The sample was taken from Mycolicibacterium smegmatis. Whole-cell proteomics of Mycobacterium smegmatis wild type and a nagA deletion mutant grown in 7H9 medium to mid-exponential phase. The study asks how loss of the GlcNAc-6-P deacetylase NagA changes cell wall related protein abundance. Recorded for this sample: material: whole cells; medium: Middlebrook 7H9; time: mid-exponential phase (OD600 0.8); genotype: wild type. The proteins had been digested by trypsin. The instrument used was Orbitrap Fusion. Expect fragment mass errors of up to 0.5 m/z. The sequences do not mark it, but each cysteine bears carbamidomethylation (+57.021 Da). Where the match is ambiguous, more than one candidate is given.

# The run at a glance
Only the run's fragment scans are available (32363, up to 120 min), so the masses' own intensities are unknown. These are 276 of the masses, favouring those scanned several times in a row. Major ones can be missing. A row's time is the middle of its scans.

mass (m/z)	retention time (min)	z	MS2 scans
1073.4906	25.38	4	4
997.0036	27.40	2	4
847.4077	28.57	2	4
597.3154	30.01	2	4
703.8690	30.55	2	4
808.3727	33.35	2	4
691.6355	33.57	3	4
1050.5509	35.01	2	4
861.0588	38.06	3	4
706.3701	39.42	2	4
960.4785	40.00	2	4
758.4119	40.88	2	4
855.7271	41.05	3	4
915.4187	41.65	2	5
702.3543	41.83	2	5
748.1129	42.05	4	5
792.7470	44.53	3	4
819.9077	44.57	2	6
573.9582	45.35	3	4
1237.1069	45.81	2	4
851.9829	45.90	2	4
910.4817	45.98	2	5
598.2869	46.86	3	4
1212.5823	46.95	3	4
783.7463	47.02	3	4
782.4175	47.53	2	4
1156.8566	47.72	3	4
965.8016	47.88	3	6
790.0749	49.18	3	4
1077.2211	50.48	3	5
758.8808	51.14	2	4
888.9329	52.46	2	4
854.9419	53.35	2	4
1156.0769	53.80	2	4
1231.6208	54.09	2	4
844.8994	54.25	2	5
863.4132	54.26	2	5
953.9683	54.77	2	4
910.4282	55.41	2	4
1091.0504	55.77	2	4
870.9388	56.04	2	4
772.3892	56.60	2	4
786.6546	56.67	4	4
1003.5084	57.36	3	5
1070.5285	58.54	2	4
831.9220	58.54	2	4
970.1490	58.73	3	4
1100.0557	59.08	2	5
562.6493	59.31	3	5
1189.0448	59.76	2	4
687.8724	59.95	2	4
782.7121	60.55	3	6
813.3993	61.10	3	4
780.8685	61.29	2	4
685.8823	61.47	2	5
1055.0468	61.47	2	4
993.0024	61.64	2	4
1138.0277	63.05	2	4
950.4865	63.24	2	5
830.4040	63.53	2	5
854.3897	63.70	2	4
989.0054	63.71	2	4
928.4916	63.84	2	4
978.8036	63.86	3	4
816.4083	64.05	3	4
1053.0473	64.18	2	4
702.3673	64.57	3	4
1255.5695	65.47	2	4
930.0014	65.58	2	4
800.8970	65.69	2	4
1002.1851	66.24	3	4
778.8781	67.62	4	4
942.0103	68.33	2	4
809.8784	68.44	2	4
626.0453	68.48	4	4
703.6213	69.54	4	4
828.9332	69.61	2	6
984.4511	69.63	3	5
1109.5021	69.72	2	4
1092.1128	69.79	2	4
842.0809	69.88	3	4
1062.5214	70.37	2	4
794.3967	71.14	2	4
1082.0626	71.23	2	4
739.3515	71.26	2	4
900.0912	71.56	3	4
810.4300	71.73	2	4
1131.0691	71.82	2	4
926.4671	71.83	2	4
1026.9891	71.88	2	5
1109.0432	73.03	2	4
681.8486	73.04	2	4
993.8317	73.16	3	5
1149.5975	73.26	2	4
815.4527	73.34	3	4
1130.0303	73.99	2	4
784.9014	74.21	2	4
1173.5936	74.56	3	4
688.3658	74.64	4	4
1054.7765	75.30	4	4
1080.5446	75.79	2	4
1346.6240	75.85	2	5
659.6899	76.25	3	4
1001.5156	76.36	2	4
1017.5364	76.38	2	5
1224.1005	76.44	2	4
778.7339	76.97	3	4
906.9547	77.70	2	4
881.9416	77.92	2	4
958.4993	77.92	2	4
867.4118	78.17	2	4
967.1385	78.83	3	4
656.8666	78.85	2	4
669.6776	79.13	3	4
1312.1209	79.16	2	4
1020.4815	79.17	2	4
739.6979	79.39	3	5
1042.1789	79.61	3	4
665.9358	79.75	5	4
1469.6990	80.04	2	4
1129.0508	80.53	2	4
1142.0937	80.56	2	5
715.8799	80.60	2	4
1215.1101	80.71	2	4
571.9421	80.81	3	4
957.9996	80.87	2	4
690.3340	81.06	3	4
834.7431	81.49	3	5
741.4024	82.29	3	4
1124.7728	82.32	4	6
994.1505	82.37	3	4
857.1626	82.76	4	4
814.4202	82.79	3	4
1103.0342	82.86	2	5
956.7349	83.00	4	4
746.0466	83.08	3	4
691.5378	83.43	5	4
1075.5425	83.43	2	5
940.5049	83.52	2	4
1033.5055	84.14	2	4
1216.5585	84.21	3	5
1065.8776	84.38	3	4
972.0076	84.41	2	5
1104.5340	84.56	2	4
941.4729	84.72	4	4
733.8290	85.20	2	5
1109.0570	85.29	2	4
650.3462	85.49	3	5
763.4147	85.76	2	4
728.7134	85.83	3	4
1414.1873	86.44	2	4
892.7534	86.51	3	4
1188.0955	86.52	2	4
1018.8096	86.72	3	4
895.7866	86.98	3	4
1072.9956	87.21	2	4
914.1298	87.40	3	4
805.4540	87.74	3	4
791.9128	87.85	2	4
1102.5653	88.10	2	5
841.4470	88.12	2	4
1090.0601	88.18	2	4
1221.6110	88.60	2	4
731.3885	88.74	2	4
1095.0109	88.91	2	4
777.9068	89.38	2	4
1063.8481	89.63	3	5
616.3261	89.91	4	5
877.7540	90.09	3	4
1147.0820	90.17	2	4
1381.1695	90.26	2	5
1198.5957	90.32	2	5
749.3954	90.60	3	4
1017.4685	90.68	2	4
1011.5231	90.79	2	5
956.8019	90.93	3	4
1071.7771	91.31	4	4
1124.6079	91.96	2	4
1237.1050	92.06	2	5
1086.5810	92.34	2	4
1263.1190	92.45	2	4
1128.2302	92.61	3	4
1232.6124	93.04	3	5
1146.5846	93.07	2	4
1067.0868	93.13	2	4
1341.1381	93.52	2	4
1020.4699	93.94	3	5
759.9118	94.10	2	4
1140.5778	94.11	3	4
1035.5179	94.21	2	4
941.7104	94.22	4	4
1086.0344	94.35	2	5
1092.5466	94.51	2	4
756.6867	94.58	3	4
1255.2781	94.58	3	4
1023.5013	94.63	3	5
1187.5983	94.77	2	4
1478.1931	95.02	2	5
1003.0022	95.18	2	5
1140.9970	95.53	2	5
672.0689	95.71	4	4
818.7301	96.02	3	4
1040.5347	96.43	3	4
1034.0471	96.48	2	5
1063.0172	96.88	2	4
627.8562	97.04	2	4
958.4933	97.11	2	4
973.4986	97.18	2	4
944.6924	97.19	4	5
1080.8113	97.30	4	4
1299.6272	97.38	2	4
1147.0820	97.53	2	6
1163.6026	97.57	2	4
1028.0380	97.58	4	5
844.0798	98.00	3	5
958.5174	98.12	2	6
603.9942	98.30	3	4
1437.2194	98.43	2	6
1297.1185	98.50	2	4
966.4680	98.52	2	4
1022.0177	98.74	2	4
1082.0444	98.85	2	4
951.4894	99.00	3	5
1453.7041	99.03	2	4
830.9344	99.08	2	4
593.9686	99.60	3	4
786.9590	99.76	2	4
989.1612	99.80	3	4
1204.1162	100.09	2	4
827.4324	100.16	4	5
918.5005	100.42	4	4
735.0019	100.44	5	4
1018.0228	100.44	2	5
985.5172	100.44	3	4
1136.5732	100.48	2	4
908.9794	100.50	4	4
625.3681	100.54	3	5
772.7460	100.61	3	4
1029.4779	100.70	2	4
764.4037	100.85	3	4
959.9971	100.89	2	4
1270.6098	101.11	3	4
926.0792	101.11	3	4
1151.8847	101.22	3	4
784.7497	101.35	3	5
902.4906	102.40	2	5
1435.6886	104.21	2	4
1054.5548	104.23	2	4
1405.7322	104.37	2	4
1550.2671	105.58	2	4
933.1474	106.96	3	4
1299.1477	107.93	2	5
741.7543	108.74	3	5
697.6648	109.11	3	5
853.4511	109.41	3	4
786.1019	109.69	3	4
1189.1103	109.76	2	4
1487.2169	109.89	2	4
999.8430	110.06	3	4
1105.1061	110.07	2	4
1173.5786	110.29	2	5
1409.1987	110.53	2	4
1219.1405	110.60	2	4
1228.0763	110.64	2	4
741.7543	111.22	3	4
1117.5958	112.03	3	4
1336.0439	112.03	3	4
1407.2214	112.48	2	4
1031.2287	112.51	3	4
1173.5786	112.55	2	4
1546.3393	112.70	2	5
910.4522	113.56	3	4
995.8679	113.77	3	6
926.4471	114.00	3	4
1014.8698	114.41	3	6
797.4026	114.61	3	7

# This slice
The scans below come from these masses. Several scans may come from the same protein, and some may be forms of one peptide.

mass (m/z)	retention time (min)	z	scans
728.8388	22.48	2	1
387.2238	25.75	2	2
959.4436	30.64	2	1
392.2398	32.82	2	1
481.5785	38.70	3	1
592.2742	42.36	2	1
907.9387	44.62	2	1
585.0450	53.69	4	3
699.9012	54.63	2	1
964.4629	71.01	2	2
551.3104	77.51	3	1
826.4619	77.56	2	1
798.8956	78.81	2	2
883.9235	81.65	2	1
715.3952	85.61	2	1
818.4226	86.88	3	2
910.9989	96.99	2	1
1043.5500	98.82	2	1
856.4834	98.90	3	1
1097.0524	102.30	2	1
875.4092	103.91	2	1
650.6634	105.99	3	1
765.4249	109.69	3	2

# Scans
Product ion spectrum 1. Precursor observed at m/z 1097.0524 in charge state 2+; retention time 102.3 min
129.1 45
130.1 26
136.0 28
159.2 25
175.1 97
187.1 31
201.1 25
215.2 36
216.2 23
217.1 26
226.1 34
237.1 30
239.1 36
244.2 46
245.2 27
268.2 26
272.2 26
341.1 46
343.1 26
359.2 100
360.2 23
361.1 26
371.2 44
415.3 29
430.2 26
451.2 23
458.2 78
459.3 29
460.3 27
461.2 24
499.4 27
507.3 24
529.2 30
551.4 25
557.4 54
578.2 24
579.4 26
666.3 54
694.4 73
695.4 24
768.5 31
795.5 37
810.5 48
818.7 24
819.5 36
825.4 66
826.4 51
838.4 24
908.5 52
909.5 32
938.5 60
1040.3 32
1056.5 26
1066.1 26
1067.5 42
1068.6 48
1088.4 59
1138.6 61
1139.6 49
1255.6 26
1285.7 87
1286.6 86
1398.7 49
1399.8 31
Assigned peaks: {"175.1": "y1 +R", "361.1": "y3 +AD", "768.5": "y6 +PFY", "825.4": "y7 +G", "938.5": "y8 +I", "1067.5": "y9 +E", "1138.6": "y10 +A", "1285.7": "y11 +F", "1398.7": "y12 +L", "244.2": "b2 +DK", "359.2": "b3 +D", "458.2": "b4 +V", "557.4": "b5 +V", "694.4": "b6 +H", "795.5": "b7 +T", "908.5": "b8 +L", "1255.6": "b11 +FAE", "272.2": "y2-H2O", "343.1": "y3-H2O", "507.3": "y4-NH3", "226.1": "b2-H2O", "341.1": "b3-H2O", "430.2": "a4", "529.2": "a5", "666.3": "a6", "1088.4": "p-H2O^2+", "136.0": "imm Y", "360.2": "b3 isotope", "459.3": "b4 isotope", "695.4": "b6 isotope", "909.5": "b8 isotope", "1139.6": "y10 isotope", "1286.6": "y11 isotope", "1399.8": "y12 isotope"}
Putative IDs:
1. DKDVVHTLFAEIGPFYADR | 0.99

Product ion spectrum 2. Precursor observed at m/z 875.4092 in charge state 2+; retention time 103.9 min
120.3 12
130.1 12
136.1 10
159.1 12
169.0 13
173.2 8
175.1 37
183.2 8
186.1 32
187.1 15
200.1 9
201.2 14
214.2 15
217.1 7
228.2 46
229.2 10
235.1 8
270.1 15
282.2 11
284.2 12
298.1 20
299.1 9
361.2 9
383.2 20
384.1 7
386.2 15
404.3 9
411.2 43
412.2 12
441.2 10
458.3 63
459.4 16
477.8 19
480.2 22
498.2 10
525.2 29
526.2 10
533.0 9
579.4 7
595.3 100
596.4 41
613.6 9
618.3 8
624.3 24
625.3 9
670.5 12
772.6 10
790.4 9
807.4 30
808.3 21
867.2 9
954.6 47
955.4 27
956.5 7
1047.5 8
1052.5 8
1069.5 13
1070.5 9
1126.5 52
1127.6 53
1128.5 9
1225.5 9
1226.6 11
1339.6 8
Assigned peaks: {"175.1": "y1 +R", "361.2": "y2 +W", "458.3": "y3 +P", "595.3": "y4 +H", "807.4": "y6 +PD", "954.6": "y7 +F", "477.8": "y7^2+", "1069.5": "y8 +D", "1126.5": "y9 +G", "1225.5": "y10 +V", "1339.6": "y11 +N", "670.5": "y11^2+", "298.1": "b2 +[Gln->pyro-Glu]-QW", "411.2": "b3 +I", "525.2": "b4 +N", "624.3": "b5 +V", "441.2": "y3-NH3", "790.4": "y6-NH3", "1052.5": "y8-NH3", "270.1": "a2", "383.2": "a3", "1127.6": "a10", "159.1": "imm W", "412.2": "b3 isotope", "459.4": "y3 isotope", "526.2": "b4 isotope", "596.4": "y4 isotope", "625.3": "b5 isotope", "955.4": "y7 isotope", "1070.5": "y8 isotope"}
Putative IDs:
1. [Gln->pyro-Glu]-QWINVGDFPDHPWR | 0.99

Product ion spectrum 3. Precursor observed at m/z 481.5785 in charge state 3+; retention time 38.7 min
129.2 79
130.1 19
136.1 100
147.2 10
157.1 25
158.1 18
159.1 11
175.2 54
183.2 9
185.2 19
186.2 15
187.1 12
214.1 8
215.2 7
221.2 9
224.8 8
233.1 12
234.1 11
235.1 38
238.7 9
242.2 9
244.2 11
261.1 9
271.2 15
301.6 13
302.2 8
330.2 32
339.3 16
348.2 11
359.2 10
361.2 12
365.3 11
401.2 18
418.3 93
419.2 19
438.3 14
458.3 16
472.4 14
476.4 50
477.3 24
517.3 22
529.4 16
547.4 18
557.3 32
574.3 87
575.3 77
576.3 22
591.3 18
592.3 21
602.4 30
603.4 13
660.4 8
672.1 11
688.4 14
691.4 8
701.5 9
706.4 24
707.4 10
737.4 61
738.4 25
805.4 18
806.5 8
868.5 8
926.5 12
Assigned peaks: {"175.2": "y1 +R", "361.2": "y3 +GE", "418.3": "y4 +G", "517.3": "y5 +V", "574.3": "y6 +G", "737.4": "y7 +Y", "868.5": "y8 +M", "235.1": "b2 +HP", "348.2": "b3 +L", "476.4": "b4 +Q", "238.7": "b4^2+", "706.4": "b6 +VM", "926.5": "b8 +YG", "401.2": "y4-NH3", "330.2": "b3-H2O", "458.3": "b4-H2O", "688.4": "b6-H2O", "547.4": "a5", "557.3": "b5-H2O or y6-NH3", "136.1": "imm Y", "419.2": "y4 isotope", "707.4": "b6 isotope", "738.4": "y7 isotope"}
Putative IDs:
1. HPLQVMYGVGGER | 0.99

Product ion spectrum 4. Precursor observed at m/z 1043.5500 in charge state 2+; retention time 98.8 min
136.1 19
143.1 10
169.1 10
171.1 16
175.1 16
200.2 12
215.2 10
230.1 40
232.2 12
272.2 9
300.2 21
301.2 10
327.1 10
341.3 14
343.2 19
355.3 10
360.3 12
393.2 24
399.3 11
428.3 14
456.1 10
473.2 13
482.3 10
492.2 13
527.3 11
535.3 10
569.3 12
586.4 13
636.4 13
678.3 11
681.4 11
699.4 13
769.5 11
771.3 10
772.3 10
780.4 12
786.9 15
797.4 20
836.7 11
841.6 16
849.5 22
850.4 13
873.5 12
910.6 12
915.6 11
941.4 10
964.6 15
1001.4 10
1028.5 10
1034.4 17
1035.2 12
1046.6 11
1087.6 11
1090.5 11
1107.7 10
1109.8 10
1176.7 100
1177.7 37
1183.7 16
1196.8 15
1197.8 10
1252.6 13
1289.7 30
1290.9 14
Assigned peaks: {"175.1": "y1 +R", "535.3": "y4 +VNF", "636.4": "y5 +T", "964.6": "y9", "1176.7": "y11 +PD", "1289.7": "y12 +I", "343.2": "b4", "456.1": "b5 +I", "527.3": "b6 +A", "797.4": "b9 +GNV", "910.6": "b10 +I", "681.4": "b8-NH3", "780.4": "b9-NH3", "428.3": "a5", "769.5": "a9", "1034.4": "p-H2O^2+", "1177.7": "y11 isotope", "1290.9": "y12 isotope"}
Putative IDs:
1. IDGGIAGNVIPDAASVTVNFR | 0.90

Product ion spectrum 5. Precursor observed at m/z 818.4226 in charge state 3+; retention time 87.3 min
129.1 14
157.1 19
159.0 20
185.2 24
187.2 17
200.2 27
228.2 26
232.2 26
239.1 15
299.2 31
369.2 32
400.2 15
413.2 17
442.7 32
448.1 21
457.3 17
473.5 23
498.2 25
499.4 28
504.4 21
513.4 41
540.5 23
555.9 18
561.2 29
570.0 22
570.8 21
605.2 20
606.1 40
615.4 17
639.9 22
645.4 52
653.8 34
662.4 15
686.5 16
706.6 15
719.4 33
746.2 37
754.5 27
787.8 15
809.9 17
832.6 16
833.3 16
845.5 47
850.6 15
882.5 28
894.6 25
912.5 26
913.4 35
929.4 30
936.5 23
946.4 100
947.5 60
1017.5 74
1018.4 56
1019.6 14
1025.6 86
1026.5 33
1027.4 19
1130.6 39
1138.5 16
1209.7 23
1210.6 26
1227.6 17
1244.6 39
Assigned peaks: {"232.2": "y2 +GR", "369.2": "y3 +H", "185.2": "y3^2+", "498.2": "y4 +E", "645.4": "y5 +F", "845.5": "y7 +SL", "946.4": "y8 +T", "1017.5": "y9 +A", "1130.6": "y10 +L", "1244.6": "y11 +N", "850.6": "y16^2+", "228.2": "b3 +LGG", "912.5": "b10", "1025.6": "b11 +L", "513.4": "b11^2+", "1138.5": "b12 +L", "570.0": "b12^2+", "1209.7": "b13 +A", "605.2": "b13^2+", "662.4": "b14^2+ +N", "719.4": "b15^2+ +L", "157.1": "y1-H2O", "929.4": "y8-NH3", "1227.6": "y11-NH3", "200.2": "a3", "754.5": "b16^2+ or b8", "947.5": "y8 isotope", "1018.4": "y9 isotope", "1026.5": "b11 isotope"}
Putative IDs:
1. LGGSSSHQSALLANLATSLFEHGR | 0.99

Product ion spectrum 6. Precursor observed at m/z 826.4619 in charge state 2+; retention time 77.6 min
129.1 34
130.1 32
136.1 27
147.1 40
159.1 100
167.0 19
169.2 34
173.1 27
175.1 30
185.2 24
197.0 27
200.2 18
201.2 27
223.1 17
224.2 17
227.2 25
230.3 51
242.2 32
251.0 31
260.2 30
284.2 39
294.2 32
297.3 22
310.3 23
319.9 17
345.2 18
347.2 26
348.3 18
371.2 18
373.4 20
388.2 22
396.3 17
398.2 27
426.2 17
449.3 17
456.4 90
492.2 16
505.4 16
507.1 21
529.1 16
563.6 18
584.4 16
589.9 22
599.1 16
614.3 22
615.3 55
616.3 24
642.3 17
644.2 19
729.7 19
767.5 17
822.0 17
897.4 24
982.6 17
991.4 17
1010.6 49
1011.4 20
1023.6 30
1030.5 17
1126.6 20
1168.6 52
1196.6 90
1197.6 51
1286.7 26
Assigned peaks: {"147.1": "y1 +K", "260.2": "y2 +L", "456.4": "y4 +PV", "642.3": "y5 +W", "614.3": "b5", "897.4": "b8 +PDA", "449.3": "b8^2+", "1010.6": "b9 +L", "1196.6": "b10 +W", "129.1": "y1-H2O", "242.2": "y2-H2O", "227.2": "b2-NH3", "345.2": "a3", "159.1": "imm W", "1197.6": "b10 isotope"}
Putative IDs:
1. SREQIPDALWPVLK | 0.99

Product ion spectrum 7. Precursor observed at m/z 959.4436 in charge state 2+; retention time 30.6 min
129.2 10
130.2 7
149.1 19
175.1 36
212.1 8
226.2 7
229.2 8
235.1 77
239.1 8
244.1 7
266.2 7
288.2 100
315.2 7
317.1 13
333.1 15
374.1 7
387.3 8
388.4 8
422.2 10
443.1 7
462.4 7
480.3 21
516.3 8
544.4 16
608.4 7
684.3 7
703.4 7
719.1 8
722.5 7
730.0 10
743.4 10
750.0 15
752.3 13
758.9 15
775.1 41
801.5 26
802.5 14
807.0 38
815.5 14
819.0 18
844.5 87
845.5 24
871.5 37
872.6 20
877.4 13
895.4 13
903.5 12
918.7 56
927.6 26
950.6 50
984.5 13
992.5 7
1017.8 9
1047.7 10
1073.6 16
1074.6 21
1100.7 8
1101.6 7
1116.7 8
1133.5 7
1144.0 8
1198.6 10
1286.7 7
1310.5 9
Assigned peaks: {"333.1": "y2 +WK", "480.3": "y3 +M[Oxidation]", "608.4": "y4 +K", "1286.7": "y10", "807.0": "y13^2+ +PQT", "235.1": "b2 +HP", "1310.5": "b12", "129.2": "y1-H2O", "315.2": "y2-H2O", "462.4": "y3-H2O", "288.2": "b3-H2O", "950.6": "p-H2O^2+"}
Putative IDs:
1. HPAPQTYEEAADKM[Oxidation]WK | 0.90

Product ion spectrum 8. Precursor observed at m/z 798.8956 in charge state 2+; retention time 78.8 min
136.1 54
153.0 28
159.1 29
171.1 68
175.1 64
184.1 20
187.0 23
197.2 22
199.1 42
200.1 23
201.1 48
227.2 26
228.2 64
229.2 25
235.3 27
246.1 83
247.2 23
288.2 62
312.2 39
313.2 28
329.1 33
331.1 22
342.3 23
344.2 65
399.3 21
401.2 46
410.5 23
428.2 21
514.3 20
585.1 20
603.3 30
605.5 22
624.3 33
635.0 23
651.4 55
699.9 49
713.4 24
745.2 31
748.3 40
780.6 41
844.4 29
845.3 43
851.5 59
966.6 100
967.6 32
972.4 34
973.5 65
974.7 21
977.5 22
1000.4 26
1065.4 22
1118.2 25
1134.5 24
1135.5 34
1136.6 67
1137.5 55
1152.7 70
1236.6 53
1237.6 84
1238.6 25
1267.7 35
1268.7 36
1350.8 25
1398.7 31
Assigned peaks: {"175.1": "y1 +R", "288.2": "y2 +L", "401.2": "y3 +L", "514.3": "y4 +I", "651.4": "y5 +H", "780.6": "y6 +E", "851.5": "y7 +A", "966.6": "y8 +D", "1152.7": "y9 +W", "1267.7": "y10 +D", "1398.7": "y11 +M", "699.9": "y11^2+", "748.3": "y12^2+ +P", "199.1": "b2 +TP", "1134.5": "y9-H2O", "312.2": "b3-H2O", "428.2": "b4-NH3", "1065.4": "b9-H2O", "171.1": "a2", "603.3": "a5", "159.1": "imm W", "967.6": "y8 isotope"}
Putative IDs:
1. TPMDWDAEHILLR | 0.99

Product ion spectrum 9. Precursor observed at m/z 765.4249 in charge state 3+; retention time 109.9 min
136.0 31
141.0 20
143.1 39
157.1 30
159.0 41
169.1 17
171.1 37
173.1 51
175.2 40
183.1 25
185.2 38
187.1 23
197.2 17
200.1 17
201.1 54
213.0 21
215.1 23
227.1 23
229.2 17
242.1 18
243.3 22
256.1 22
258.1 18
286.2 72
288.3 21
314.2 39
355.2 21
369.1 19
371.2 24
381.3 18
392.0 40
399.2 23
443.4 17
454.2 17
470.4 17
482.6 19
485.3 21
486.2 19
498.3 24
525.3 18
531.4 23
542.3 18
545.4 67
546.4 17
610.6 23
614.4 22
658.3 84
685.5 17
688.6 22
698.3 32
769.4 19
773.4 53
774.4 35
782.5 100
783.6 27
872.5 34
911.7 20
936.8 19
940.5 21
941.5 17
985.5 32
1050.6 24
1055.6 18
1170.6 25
Assigned peaks: {"175.2": "y1 +R", "545.4": "y5", "658.3": "y6 +I", "773.4": "y7 +D", "872.5": "y8 +V", "985.5": "y9 +L", "171.1": "b2 +GL", "286.2": "b3 +D", "399.2": "b4 +L", "769.4": "b8", "157.1": "y1-H2O", "381.3": "b4-H2O", "143.1": "a2", "258.1": "a3", "371.2": "a4", "546.4": "y5 isotope"}
Putative IDs:
1. GLDLSADPIALTAALVDIPSVSR | 0.99

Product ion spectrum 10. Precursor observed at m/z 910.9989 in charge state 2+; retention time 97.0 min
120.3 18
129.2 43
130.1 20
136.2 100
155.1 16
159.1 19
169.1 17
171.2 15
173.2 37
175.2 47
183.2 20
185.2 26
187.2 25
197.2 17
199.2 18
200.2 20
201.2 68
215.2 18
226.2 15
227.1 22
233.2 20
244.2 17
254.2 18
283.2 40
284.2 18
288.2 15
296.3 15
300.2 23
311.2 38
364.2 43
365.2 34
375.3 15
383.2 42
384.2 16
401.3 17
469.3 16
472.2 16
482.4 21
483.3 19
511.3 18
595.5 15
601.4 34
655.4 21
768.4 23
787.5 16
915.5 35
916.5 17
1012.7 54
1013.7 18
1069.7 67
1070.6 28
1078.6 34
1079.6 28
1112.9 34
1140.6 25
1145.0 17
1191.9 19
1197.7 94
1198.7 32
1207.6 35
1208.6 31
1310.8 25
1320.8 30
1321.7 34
Assigned peaks: {"175.2": "y1 +R", "375.3": "y3 +TV", "601.4": "y5 +LI", "787.5": "y7 +AD", "915.5": "y9 +GA", "1012.7": "y10 +P", "1069.7": "y11 +G", "1140.6": "y12 +A", "1197.7": "y13 +G", "1310.8": "y14 +I", "201.2": "b2 +TV", "364.2": "b3 +Y", "511.3": "b4 +F", "183.2": "b2-H2O", "173.2": "a2", "120.3": "imm F", "136.2": "imm Y", "916.5": "y9 isotope", "1013.7": "y10 isotope", "1070.6": "y11 isotope", "1198.7": "y13 isotope"}
Putative IDs:
1. TVYFIGAGPGAADLITVR | 0.99

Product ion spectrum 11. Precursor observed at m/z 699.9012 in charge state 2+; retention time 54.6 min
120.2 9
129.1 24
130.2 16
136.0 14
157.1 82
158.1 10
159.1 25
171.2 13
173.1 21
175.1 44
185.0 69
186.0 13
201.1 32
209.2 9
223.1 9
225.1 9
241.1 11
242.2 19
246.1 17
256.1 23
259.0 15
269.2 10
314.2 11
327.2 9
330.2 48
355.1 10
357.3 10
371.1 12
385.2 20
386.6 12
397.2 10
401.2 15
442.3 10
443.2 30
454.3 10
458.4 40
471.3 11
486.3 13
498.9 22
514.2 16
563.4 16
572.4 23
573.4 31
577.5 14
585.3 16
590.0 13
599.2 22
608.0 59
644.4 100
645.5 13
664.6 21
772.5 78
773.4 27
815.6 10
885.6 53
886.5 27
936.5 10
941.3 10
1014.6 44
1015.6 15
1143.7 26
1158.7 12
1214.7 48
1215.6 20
Assigned peaks: {"175.1": "y1 +R", "246.1": "y2 +A", "458.4": "y4 +VL", "573.4": "y5 +D", "644.4": "y6 +A", "772.5": "y7 +K", "885.6": "y8 +I", "443.2": "y8^2+", "1014.6": "y9 +E", "1143.7": "y10 +E", "572.4": "y10^2+", "1214.7": "y11 +A", "608.0": "y11^2+", "664.6": "y12^2+ +I", "185.0": "b2 +AI", "256.1": "b3 +A", "385.2": "b4 +E", "514.2": "b5 +E", "577.5": "b11^2+", "357.3": "a4", "486.3": "a5", "157.1": "a2 or y1-H2O", "645.5": "y6 isotope", "773.4": "y7 isotope", "886.5": "y8 isotope", "1015.6": "y9 isotope", "1215.6": "y11 isotope"}
Putative IDs:
1. AIAEEIKADVLAR | 0.99

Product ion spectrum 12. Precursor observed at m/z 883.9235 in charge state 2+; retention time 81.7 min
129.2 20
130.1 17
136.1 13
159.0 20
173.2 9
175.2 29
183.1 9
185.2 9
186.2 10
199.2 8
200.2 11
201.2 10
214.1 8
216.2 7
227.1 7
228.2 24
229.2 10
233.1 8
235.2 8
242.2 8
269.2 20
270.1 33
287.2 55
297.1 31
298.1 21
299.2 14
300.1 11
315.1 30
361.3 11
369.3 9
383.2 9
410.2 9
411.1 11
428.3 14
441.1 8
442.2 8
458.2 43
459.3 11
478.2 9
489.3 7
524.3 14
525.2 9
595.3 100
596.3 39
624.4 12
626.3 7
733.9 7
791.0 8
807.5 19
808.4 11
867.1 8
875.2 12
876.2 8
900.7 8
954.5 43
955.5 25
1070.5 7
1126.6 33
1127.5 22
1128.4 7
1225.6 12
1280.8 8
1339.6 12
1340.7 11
Relative to scan 2, the neutral mass is about 17.03 Da heavier. The peaks in common include that scan's y2, y3, y4, y6, y7, y9, y10 and y11. Shifted by that mass: that scan's b2 to 315.1, b3 to 428.3.
Assigned peaks: {"175.2": "y1 +R", "361.3": "y2 +W", "458.2": "y3 +P", "595.3": "y4 +H", "807.5": "y6 +PD", "954.5": "y7 +F", "1126.6": "y9 +GD", "1225.6": "y10 +V", "1339.6": "y11 +N", "315.1": "b2 +QW", "428.3": "b3 +I", "441.1": "y3-NH3", "297.1": "b2-H2O", "410.2": "b3-H2O", "524.3": "b4-H2O", "624.4": "b5-NH3", "287.2": "a2", "875.2": "p-H2O^2+", "159.0": "imm W", "459.3": "y3 isotope", "596.3": "y4 isotope", "808.4": "y6 isotope", "955.5": "y7 isotope", "1127.5": "y9 isotope", "1340.7": "y11 isotope"}
Putative IDs:
1. QWINVGDFPDHPWR | 0.99

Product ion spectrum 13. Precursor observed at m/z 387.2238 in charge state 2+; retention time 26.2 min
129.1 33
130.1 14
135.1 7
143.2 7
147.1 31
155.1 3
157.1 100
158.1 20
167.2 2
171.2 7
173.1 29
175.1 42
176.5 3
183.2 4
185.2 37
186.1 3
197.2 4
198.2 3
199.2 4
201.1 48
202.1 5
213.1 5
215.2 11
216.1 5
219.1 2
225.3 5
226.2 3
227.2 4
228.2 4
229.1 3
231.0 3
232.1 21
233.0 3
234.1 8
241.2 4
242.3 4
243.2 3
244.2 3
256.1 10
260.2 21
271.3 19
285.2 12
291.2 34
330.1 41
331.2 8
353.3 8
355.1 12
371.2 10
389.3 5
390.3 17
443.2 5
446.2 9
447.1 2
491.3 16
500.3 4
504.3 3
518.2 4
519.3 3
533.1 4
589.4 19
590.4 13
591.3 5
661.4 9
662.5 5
Against scan 11, the neutral mass is about 625.35 Da lighter. Recurring here: that scan's b2 and b3. Moved by the same mass: scan 11's y7 to 147.1 (y1 here), y8 to 260.2 (y2 here), y9 to 389.3 (y3 here), y10 to 518.2 (y4 here), y11 to 589.4 (y5 here).
Assigned peaks: {"147.1": "y1 +K", "260.2": "y2 +I", "389.3": "y3 +E", "518.2": "y4 +E", "589.4": "y5 +A", "185.2": "b2 +AI", "256.1": "b3 +A", "129.1": "y1-H2O", "371.2": "y3-H2O", "500.3": "y4-H2O", "167.2": "b2-H2O", "157.1": "a2", "228.2": "a3"}
Putative IDs:
1. AIAEEIK | 0.99

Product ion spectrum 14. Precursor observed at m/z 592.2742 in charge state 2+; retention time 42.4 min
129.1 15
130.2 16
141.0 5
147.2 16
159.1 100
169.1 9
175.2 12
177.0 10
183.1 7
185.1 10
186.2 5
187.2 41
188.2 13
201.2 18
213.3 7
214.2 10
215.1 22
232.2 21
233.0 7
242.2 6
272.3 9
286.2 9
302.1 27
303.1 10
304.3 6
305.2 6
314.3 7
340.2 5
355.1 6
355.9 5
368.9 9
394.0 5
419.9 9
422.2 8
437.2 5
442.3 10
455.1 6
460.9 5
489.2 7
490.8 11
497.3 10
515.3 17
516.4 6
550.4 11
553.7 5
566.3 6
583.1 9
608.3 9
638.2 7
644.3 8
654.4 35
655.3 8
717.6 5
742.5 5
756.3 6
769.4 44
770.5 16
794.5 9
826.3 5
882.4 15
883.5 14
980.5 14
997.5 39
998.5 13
Assigned peaks: {"175.2": "y1 +R", "437.2": "y3 +VY", "654.4": "y5 +GC", "769.4": "y6 +D", "882.4": "y7 +I", "997.5": "y8 +D", "187.2": "b2 +SV", "302.1": "b3 +D", "169.1": "b2-H2O", "159.1": "a2", "583.1": "p-H2O^2+", "655.3": "y5 isotope", "770.5": "y6 isotope", "998.5": "y8 isotope"}
Putative IDs:
1. SVDIDGCVYR | 0.99

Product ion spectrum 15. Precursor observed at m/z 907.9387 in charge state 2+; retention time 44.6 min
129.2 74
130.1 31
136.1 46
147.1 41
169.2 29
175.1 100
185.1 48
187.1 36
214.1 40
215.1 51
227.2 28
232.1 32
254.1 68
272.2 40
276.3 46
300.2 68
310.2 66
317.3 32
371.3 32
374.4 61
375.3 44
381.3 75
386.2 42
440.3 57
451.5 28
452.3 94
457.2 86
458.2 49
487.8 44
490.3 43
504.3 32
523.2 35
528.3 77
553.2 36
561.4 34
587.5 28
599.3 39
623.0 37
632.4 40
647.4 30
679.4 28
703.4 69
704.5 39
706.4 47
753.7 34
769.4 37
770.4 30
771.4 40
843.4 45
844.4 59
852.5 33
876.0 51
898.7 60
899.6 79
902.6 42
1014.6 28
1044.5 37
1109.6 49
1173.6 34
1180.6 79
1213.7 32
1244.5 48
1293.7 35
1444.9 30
Assigned peaks: {"175.1": "y1 +R", "276.3": "y2 +T", "490.3": "y4 +DV", "561.4": "y5 +A", "632.4": "y6 +A", "769.4": "y7 +H", "1044.5": "y9 +QM[Oxidation]", "1173.6": "y10 +E", "587.5": "y10^2+", "1244.5": "y11 +A", "623.0": "y11^2+", "679.4": "y12^2+ +I", "272.2": "b3 +GTL", "771.4": "b8", "254.1": "b3-H2O", "898.7": "p-H2O^2+"}
Putative IDs:
1. GTLADIAEQM[Oxidation]HAADVTR | 0.99

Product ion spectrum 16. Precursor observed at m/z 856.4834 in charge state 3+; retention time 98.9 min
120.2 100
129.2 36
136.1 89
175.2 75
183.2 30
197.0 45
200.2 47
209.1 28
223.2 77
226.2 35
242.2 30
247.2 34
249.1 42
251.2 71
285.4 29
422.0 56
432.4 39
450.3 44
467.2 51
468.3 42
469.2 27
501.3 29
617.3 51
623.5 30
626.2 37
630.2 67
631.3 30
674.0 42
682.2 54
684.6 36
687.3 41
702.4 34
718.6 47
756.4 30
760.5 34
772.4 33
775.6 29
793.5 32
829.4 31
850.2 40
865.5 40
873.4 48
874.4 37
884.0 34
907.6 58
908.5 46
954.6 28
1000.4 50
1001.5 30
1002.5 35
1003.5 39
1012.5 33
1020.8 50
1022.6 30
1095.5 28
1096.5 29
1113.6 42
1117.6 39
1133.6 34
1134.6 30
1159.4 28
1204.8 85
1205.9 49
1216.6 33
Assigned peaks: {"175.2": "y1 +R", "623.5": "y5", "793.5": "y7 +AV", "907.6": "y8 +N", "1020.8": "y9 +I", "1204.8": "y11 +AL", "1000.4": "y18^2+", "1159.4": "y21^2+ +GNF", "251.2": "b2 +HL", "285.4": "b5^2+ +GNF", "865.5": "b8 +PQA", "1012.5": "b9 +F", "1113.6": "b10 +T", "626.2": "b11^2+ +H", "1022.6": "b19^2+", "775.6": "y7-H2O", "1095.5": "b10-H2O", "1096.5": "b10-NH3", "223.2": "a2", "682.2": "b12^2+ or b19^3+", "120.2": "imm F", "1205.9": "y11 isotope"}
Putative IDs:
1. HLGNFPQAFTHLALINAVVHVIR | 0.99

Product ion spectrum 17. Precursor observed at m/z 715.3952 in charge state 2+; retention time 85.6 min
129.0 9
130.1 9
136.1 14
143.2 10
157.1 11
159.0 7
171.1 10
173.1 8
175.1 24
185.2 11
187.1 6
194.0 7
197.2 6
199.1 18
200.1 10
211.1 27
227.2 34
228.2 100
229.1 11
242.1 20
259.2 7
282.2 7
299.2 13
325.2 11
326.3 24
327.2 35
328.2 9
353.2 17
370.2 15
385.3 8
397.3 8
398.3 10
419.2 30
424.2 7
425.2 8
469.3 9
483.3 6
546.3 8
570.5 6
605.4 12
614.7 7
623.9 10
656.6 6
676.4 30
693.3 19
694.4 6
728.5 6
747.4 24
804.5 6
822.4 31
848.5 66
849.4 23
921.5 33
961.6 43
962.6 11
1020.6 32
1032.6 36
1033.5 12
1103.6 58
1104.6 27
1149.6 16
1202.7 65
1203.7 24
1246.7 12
Assigned peaks: {"175.1": "y1 +R", "419.2": "y3 +ML", "605.4": "y5 +AD", "676.4": "y6 +A", "747.4": "y7 +A", "848.5": "y8 +T", "961.6": "y9 +I", "1032.6": "y10 +A", "1103.6": "y11 +A", "1202.7": "y12 +V", "228.2": "b2 +VQ", "327.2": "b3 +V", "398.3": "b4 +A", "469.3": "b5 +A", "157.1": "y1-H2O", "211.1": "b2-NH3", "299.2": "a3", "370.2": "a4", "849.4": "y8 isotope", "962.6": "y9 isotope", "1033.5": "y10 isotope", "1104.6": "y11 isotope", "1203.7": "y12 isotope"}
Putative IDs:
1. VQVAAITAAADMLR | 0.99

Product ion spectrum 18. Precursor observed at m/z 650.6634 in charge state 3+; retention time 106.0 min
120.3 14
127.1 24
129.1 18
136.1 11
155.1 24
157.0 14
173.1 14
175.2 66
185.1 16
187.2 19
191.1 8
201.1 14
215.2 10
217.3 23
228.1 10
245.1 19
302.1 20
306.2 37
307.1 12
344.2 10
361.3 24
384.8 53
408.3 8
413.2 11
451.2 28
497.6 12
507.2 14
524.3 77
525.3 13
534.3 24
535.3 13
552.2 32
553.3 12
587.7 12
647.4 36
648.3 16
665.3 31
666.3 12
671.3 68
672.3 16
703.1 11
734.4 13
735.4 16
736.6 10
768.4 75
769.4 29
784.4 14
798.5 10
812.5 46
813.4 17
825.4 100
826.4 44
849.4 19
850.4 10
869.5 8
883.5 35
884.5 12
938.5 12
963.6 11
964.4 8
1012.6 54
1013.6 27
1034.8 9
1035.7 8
Against scan 1, this peptide measures about 243.12 Da lighter. The peaks in common include that scan's y1, y3, y6, y7 and y8. Moved by the same mass: that scan's b4 to 215.2 (b2 here), b6 to 451.2 (b4 here), b7 to 552.2 (b5 here), b8 to 665.3 (b6 here), b11 to 1012.6 (b9 here).
Assigned peaks: {"175.2": "y1 +R", "361.3": "y3 +AD", "524.3": "y4 +Y", "671.3": "y5 +F", "768.4": "y6 +P", "384.8": "y6^2+", "825.4": "y7 +G", "413.2": "y7^2+", "938.5": "y8 +I", "215.2": "b2 +DV", "451.2": "b4 +VH", "552.2": "b5 +T", "665.3": "b6 +L", "812.5": "b7 +F", "883.5": "b8 +A", "1012.6": "b9 +E", "344.2": "y3-NH3", "647.4": "b6-H2O", "187.2": "a2", "507.2": "b9^2+ or y4-NH3", "534.3": "y9^2+ or b5-H2O", "120.3": "imm F", "136.1": "imm Y", "525.3": "y4 isotope", "553.3": "b5 isotope", "648.3": "b6-H2O isotope", "666.3": "b6 isotope", "672.3": "y5 isotope", "769.4": "y6 isotope", "813.4": "b7 isotope", "826.4": "y7 isotope", "884.5": "b8 isotope", "1013.6": "b9 isotope"}
Putative IDs:
1. DVVHTLFAEIGPFYADR | 0.99

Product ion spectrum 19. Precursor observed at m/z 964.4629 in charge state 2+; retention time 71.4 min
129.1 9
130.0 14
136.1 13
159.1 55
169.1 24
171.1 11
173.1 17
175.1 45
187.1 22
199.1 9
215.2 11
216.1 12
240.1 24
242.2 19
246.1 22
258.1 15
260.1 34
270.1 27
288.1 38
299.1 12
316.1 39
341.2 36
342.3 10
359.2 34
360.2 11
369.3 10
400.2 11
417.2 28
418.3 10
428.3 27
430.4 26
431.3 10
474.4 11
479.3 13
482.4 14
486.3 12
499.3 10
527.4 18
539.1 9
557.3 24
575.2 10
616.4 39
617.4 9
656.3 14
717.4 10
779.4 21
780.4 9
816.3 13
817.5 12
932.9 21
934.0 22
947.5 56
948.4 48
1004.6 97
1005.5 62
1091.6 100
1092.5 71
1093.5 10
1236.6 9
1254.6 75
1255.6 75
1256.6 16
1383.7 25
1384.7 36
Assigned peaks: {"175.1": "y1 +R", "246.1": "y2 +A", "430.4": "y4 +AI", "616.4": "y6 +GE", "779.4": "y7 +Y", "947.5": "y9 +PA", "474.4": "y9^2+", "1004.6": "y10 +G", "1091.6": "y11 +S", "1254.6": "y12 +Y", "1383.7": "y13 +E", "187.1": "b2 +VS", "258.1": "b3 +A", "1236.6": "y12-H2O", "169.1": "b2-H2O", "240.1": "b3-H2O", "527.4": "b5-H2O", "656.3": "b6-H2O", "341.2": "b4-H2O or y3-H2O", "359.2": "b4 or y3", "136.1": "imm Y", "431.3": "y4 isotope", "617.4": "y6 isotope", "780.4": "y7 isotope", "1005.5": "y10 isotope", "1092.5": "y11 isotope", "1255.6": "y12 isotope"}
Putative IDs:
1. VSATWEYSGPAYGEAIAR | 0.99

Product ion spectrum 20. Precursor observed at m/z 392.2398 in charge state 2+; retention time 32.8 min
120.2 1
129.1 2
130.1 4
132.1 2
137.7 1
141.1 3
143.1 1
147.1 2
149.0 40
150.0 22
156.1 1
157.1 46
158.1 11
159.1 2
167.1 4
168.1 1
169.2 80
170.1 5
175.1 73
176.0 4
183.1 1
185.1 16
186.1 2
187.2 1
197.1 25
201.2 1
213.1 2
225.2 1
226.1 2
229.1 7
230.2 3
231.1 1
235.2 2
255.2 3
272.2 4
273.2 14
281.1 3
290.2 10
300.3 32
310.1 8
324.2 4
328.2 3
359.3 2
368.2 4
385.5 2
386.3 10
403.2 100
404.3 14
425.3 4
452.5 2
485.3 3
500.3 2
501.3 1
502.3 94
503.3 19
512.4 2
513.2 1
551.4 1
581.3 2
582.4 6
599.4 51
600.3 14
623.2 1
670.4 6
Assigned peaks: {"175.1": "y1 +R", "290.2": "y2 +D", "403.2": "y3 +L", "502.3": "y4 +V", "599.4": "y5 +P", "300.3": "y5^2+", "670.4": "y6 +A", "185.1": "b2 +LA", "272.2": "y2-H2O", "273.2": "y2-NH3", "386.3": "y3-NH3", "485.3": "y4-NH3", "582.4": "y5-NH3", "167.1": "b2-H2O", "157.1": "a2 or y1-H2O", "404.3": "y3 isotope", "503.3": "y4 isotope", "600.3": "y5 isotope"}
Putative IDs:
1. LAPVLDR | 0.70
2. LAPVIDR | 0.30
These differ only by I and L, which have the same mass.

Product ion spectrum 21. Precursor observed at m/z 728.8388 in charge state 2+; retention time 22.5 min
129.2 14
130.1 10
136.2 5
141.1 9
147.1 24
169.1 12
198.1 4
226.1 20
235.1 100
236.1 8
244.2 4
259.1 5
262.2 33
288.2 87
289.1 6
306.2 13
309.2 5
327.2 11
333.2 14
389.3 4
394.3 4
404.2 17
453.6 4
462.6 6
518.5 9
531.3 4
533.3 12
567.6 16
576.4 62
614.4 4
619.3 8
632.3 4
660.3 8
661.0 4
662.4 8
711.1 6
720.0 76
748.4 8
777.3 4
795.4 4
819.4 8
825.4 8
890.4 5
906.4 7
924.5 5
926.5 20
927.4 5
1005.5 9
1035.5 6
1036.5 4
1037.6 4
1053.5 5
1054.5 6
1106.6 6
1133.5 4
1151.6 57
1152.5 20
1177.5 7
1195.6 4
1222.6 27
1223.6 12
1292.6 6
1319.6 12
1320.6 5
Compared with scan 7, this peptide measures about 461.21 Da lighter. Recurring here: scan 7's b2. Moved by the same mass, divided by the ion's charge: that scan's y4 to 147.1 (y1 here), y10 to 825.4 (y7 here), y13^2+ to 576.4 (y10^2+ here).
Assigned peaks: {"147.1": "y1 +K", "262.2": "y2 +D", "333.2": "y3 +A", "404.2": "y4 +A", "533.3": "y5 +E", "662.4": "y6 +E", "825.4": "y7 +Y", "926.5": "y8 +T", "1054.5": "y9 +Q", "1151.6": "y10 +P", "576.4": "y10^2+", "1222.6": "y11 +A", "1319.6": "y12 +P", "660.3": "y12^2+", "235.1": "b2 +HP", "306.2": "b3 +A", "531.3": "b5 +PQ", "632.3": "b6 +T", "795.4": "b7 +Y", "924.5": "b8 +E", "1053.5": "b9 +E", "1195.6": "b11 +AA", "129.2": "y1-H2O", "244.2": "y2-H2O", "1037.6": "y9-NH3", "1133.5": "y10-H2O", "567.6": "y10-H2O^2+", "288.2": "b3-H2O", "614.4": "b6-H2O", "777.3": "b7-H2O", "906.4": "b8-H2O", "1035.5": "b9-H2O", "1106.6": "b10-H2O", "1177.5": "b11-H2O", "1292.6": "b12-H2O", "720.0": "p-H2O^2+", "136.2": "imm Y", "927.4": "y8 isotope", "1152.5": "y10 isotope", "1223.6": "y11 isotope", "1320.6": "y12 isotope"}
Putative IDs:
1. HPAPQTYEEAADK | 0.99

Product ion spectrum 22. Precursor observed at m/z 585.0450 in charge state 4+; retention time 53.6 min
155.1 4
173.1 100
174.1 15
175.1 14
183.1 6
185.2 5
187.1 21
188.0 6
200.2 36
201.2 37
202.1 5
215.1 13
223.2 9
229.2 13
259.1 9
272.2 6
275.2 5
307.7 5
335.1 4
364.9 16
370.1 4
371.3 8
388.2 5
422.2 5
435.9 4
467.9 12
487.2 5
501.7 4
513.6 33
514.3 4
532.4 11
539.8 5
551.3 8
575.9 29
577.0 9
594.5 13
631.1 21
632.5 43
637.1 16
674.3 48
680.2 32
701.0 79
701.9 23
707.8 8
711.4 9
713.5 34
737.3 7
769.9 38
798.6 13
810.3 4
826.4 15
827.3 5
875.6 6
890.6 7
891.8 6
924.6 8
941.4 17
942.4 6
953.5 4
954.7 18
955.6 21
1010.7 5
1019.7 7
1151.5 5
Assigned peaks: {"371.3": "y3 +PVR", "307.7": "y5^2+ +SR", "364.9": "y6^2+ +N", "532.4": "y9^2+ +GYD", "575.9": "y10^2+ +S", "632.5": "y11^2+ +L", "701.0": "y12^2+ +H", "467.9": "y12^3+", "769.9": "y13^2+ +H", "513.6": "y13^3+", "890.6": "y15^2+ +EL", "637.1": "y16^3+ +E", "1019.7": "y17^2+ +E", "680.2": "y17^3+", "713.5": "y18^3+ +V", "201.2": "b2 +SL", "215.1": "b4^2+ +VE", "594.5": "b10^2+", "711.4": "y6-NH3", "183.1": "b2-H2O", "173.1": "a2", "272.2": "a3", "826.4": "y7-NH3 or y14^2+"}
Putative IDs:
1. SLVEEELHHLSGYDNSRPVR | 0.99

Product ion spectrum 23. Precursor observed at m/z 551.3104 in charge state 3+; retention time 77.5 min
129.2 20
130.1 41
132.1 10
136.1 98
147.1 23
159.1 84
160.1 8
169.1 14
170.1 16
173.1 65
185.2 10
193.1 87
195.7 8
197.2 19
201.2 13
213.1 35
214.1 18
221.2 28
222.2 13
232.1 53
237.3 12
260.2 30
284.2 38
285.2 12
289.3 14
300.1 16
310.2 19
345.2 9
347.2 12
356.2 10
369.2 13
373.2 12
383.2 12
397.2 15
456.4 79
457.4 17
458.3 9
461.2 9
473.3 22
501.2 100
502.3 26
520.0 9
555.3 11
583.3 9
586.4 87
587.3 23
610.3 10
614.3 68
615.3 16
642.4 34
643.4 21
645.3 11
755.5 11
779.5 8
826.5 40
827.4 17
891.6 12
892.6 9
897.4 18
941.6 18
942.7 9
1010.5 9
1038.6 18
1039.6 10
The same neutral mass as scan 6, at another charge and at about the same time. The peaks in common include scan 6's b5, b8, b9, y1, y2, y4 and y5.
Assigned peaks: {"147.1": "y1 +K", "260.2": "y2 +L", "456.4": "y4 +PV", "642.4": "y5 +W", "755.5": "y6 +L", "826.5": "y7 +A", "941.6": "y8 +D", "1038.6": "y9 +P", "520.0": "y9^2+", "373.2": "b3 +SRE", "501.2": "b4 +Q", "614.3": "b5 +I", "897.4": "b8 +PDA", "1010.5": "b9 +L", "129.2": "y1-H2O", "345.2": "a3", "473.3": "a4", "586.4": "a5", "356.2": "b3-NH3 or b6^2+", "159.1": "imm W", "457.4": "y4 isotope", "502.3": "b4 isotope", "615.3": "b5 isotope", "827.4": "y7 isotope", "942.7": "y8 isotope", "1039.6": "y9 isotope"}
Putative IDs:
1. SREQIPDALWPVLK | 0.99

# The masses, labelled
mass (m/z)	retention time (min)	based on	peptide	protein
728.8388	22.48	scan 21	HPAPQTYEEAADK	MSMEG_4535
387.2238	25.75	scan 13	AIAEEIK	MSMEG_4535
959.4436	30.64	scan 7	HPAPQTYEEAADKM[Oxidation]WK	MSMEG_4535
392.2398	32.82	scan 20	LAPVLDR (I or L uncertain)	dapE
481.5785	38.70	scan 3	HPLQVMYGVGGER	MSMEG_4535
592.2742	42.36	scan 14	SVDIDGCVYR	dapE
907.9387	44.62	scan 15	GTLADIAEQM[Oxidation]HAADVTR	cobM
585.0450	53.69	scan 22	SLVEEELHHLSGYDNSRPVR	MSMEG_4535
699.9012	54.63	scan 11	AIAEEIKADVLAR	MSMEG_4535
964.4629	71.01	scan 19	VSATWEYSGPAYGEAIAR	MSMEG_4535
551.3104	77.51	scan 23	SREQIPDALWPVLK	MSMEG_4535
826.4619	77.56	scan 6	SREQIPDALWPVLK	MSMEG_4535
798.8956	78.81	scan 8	TPMDWDAEHILLR	MSMEG_4535
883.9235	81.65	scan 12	QWINVGDFPDHPWR	MSMEG_4535
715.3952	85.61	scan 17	VQVAAITAAADMLR	dapE
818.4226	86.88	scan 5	LGGSSSHQSALLANLATSLFEHGR	rplQ
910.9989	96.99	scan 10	TVYFIGAGPGAADLITVR	cobM
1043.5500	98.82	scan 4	IDGGIAGNVIPDAASVTVNFR	dapE
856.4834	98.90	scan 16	HLGNFPQAFTHLALINAVVHVIR	MSMEG_4535
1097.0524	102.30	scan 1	DKDVVHTLFAEIGPFYADR	rplQ
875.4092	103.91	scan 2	[Gln->pyro-Glu]-QWINVGDFPDHPWR	MSMEG_4535
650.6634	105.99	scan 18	DVVHTLFAEIGPFYADR	rplQ
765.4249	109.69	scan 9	GLDLSADPIALTAALVDIPSVSR	dapE

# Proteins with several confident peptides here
- Scans 1, 5 and 18: 3 peptides of Large ribosomal subunit protein bL17 (rplQ, A0QSL9). These scans cover residues 10-33 and 72-90 of its 199 residues.
- Scans 2, 3, 6, 7, 8, 11, 12, 13, 16, 19, 21, 22 and 23: 11 peptides of Trehalase (MSMEG_4535, A0R0W9). These scans cover residues 145-157, 181-198, 245-260, 267-280, 364-396, 423-436, 495-507 and 628-650 of its 668 residues.
- Scans 4, 9, 14, 17 and 20: 5 peptides of Succinyl-diaminopimelate desuccinylase (dapE, A0R2G4). These scans cover residues 2-24, 195-201, 209-218, 226-246 and 337-350 of its 355 residues.
- Scans 10 and 15: 2 peptides of Precorrin-4 C11-methyltransferase (cobM, A0QZ30). These scans cover residues 2-19 and 204-220 of its 251 residues.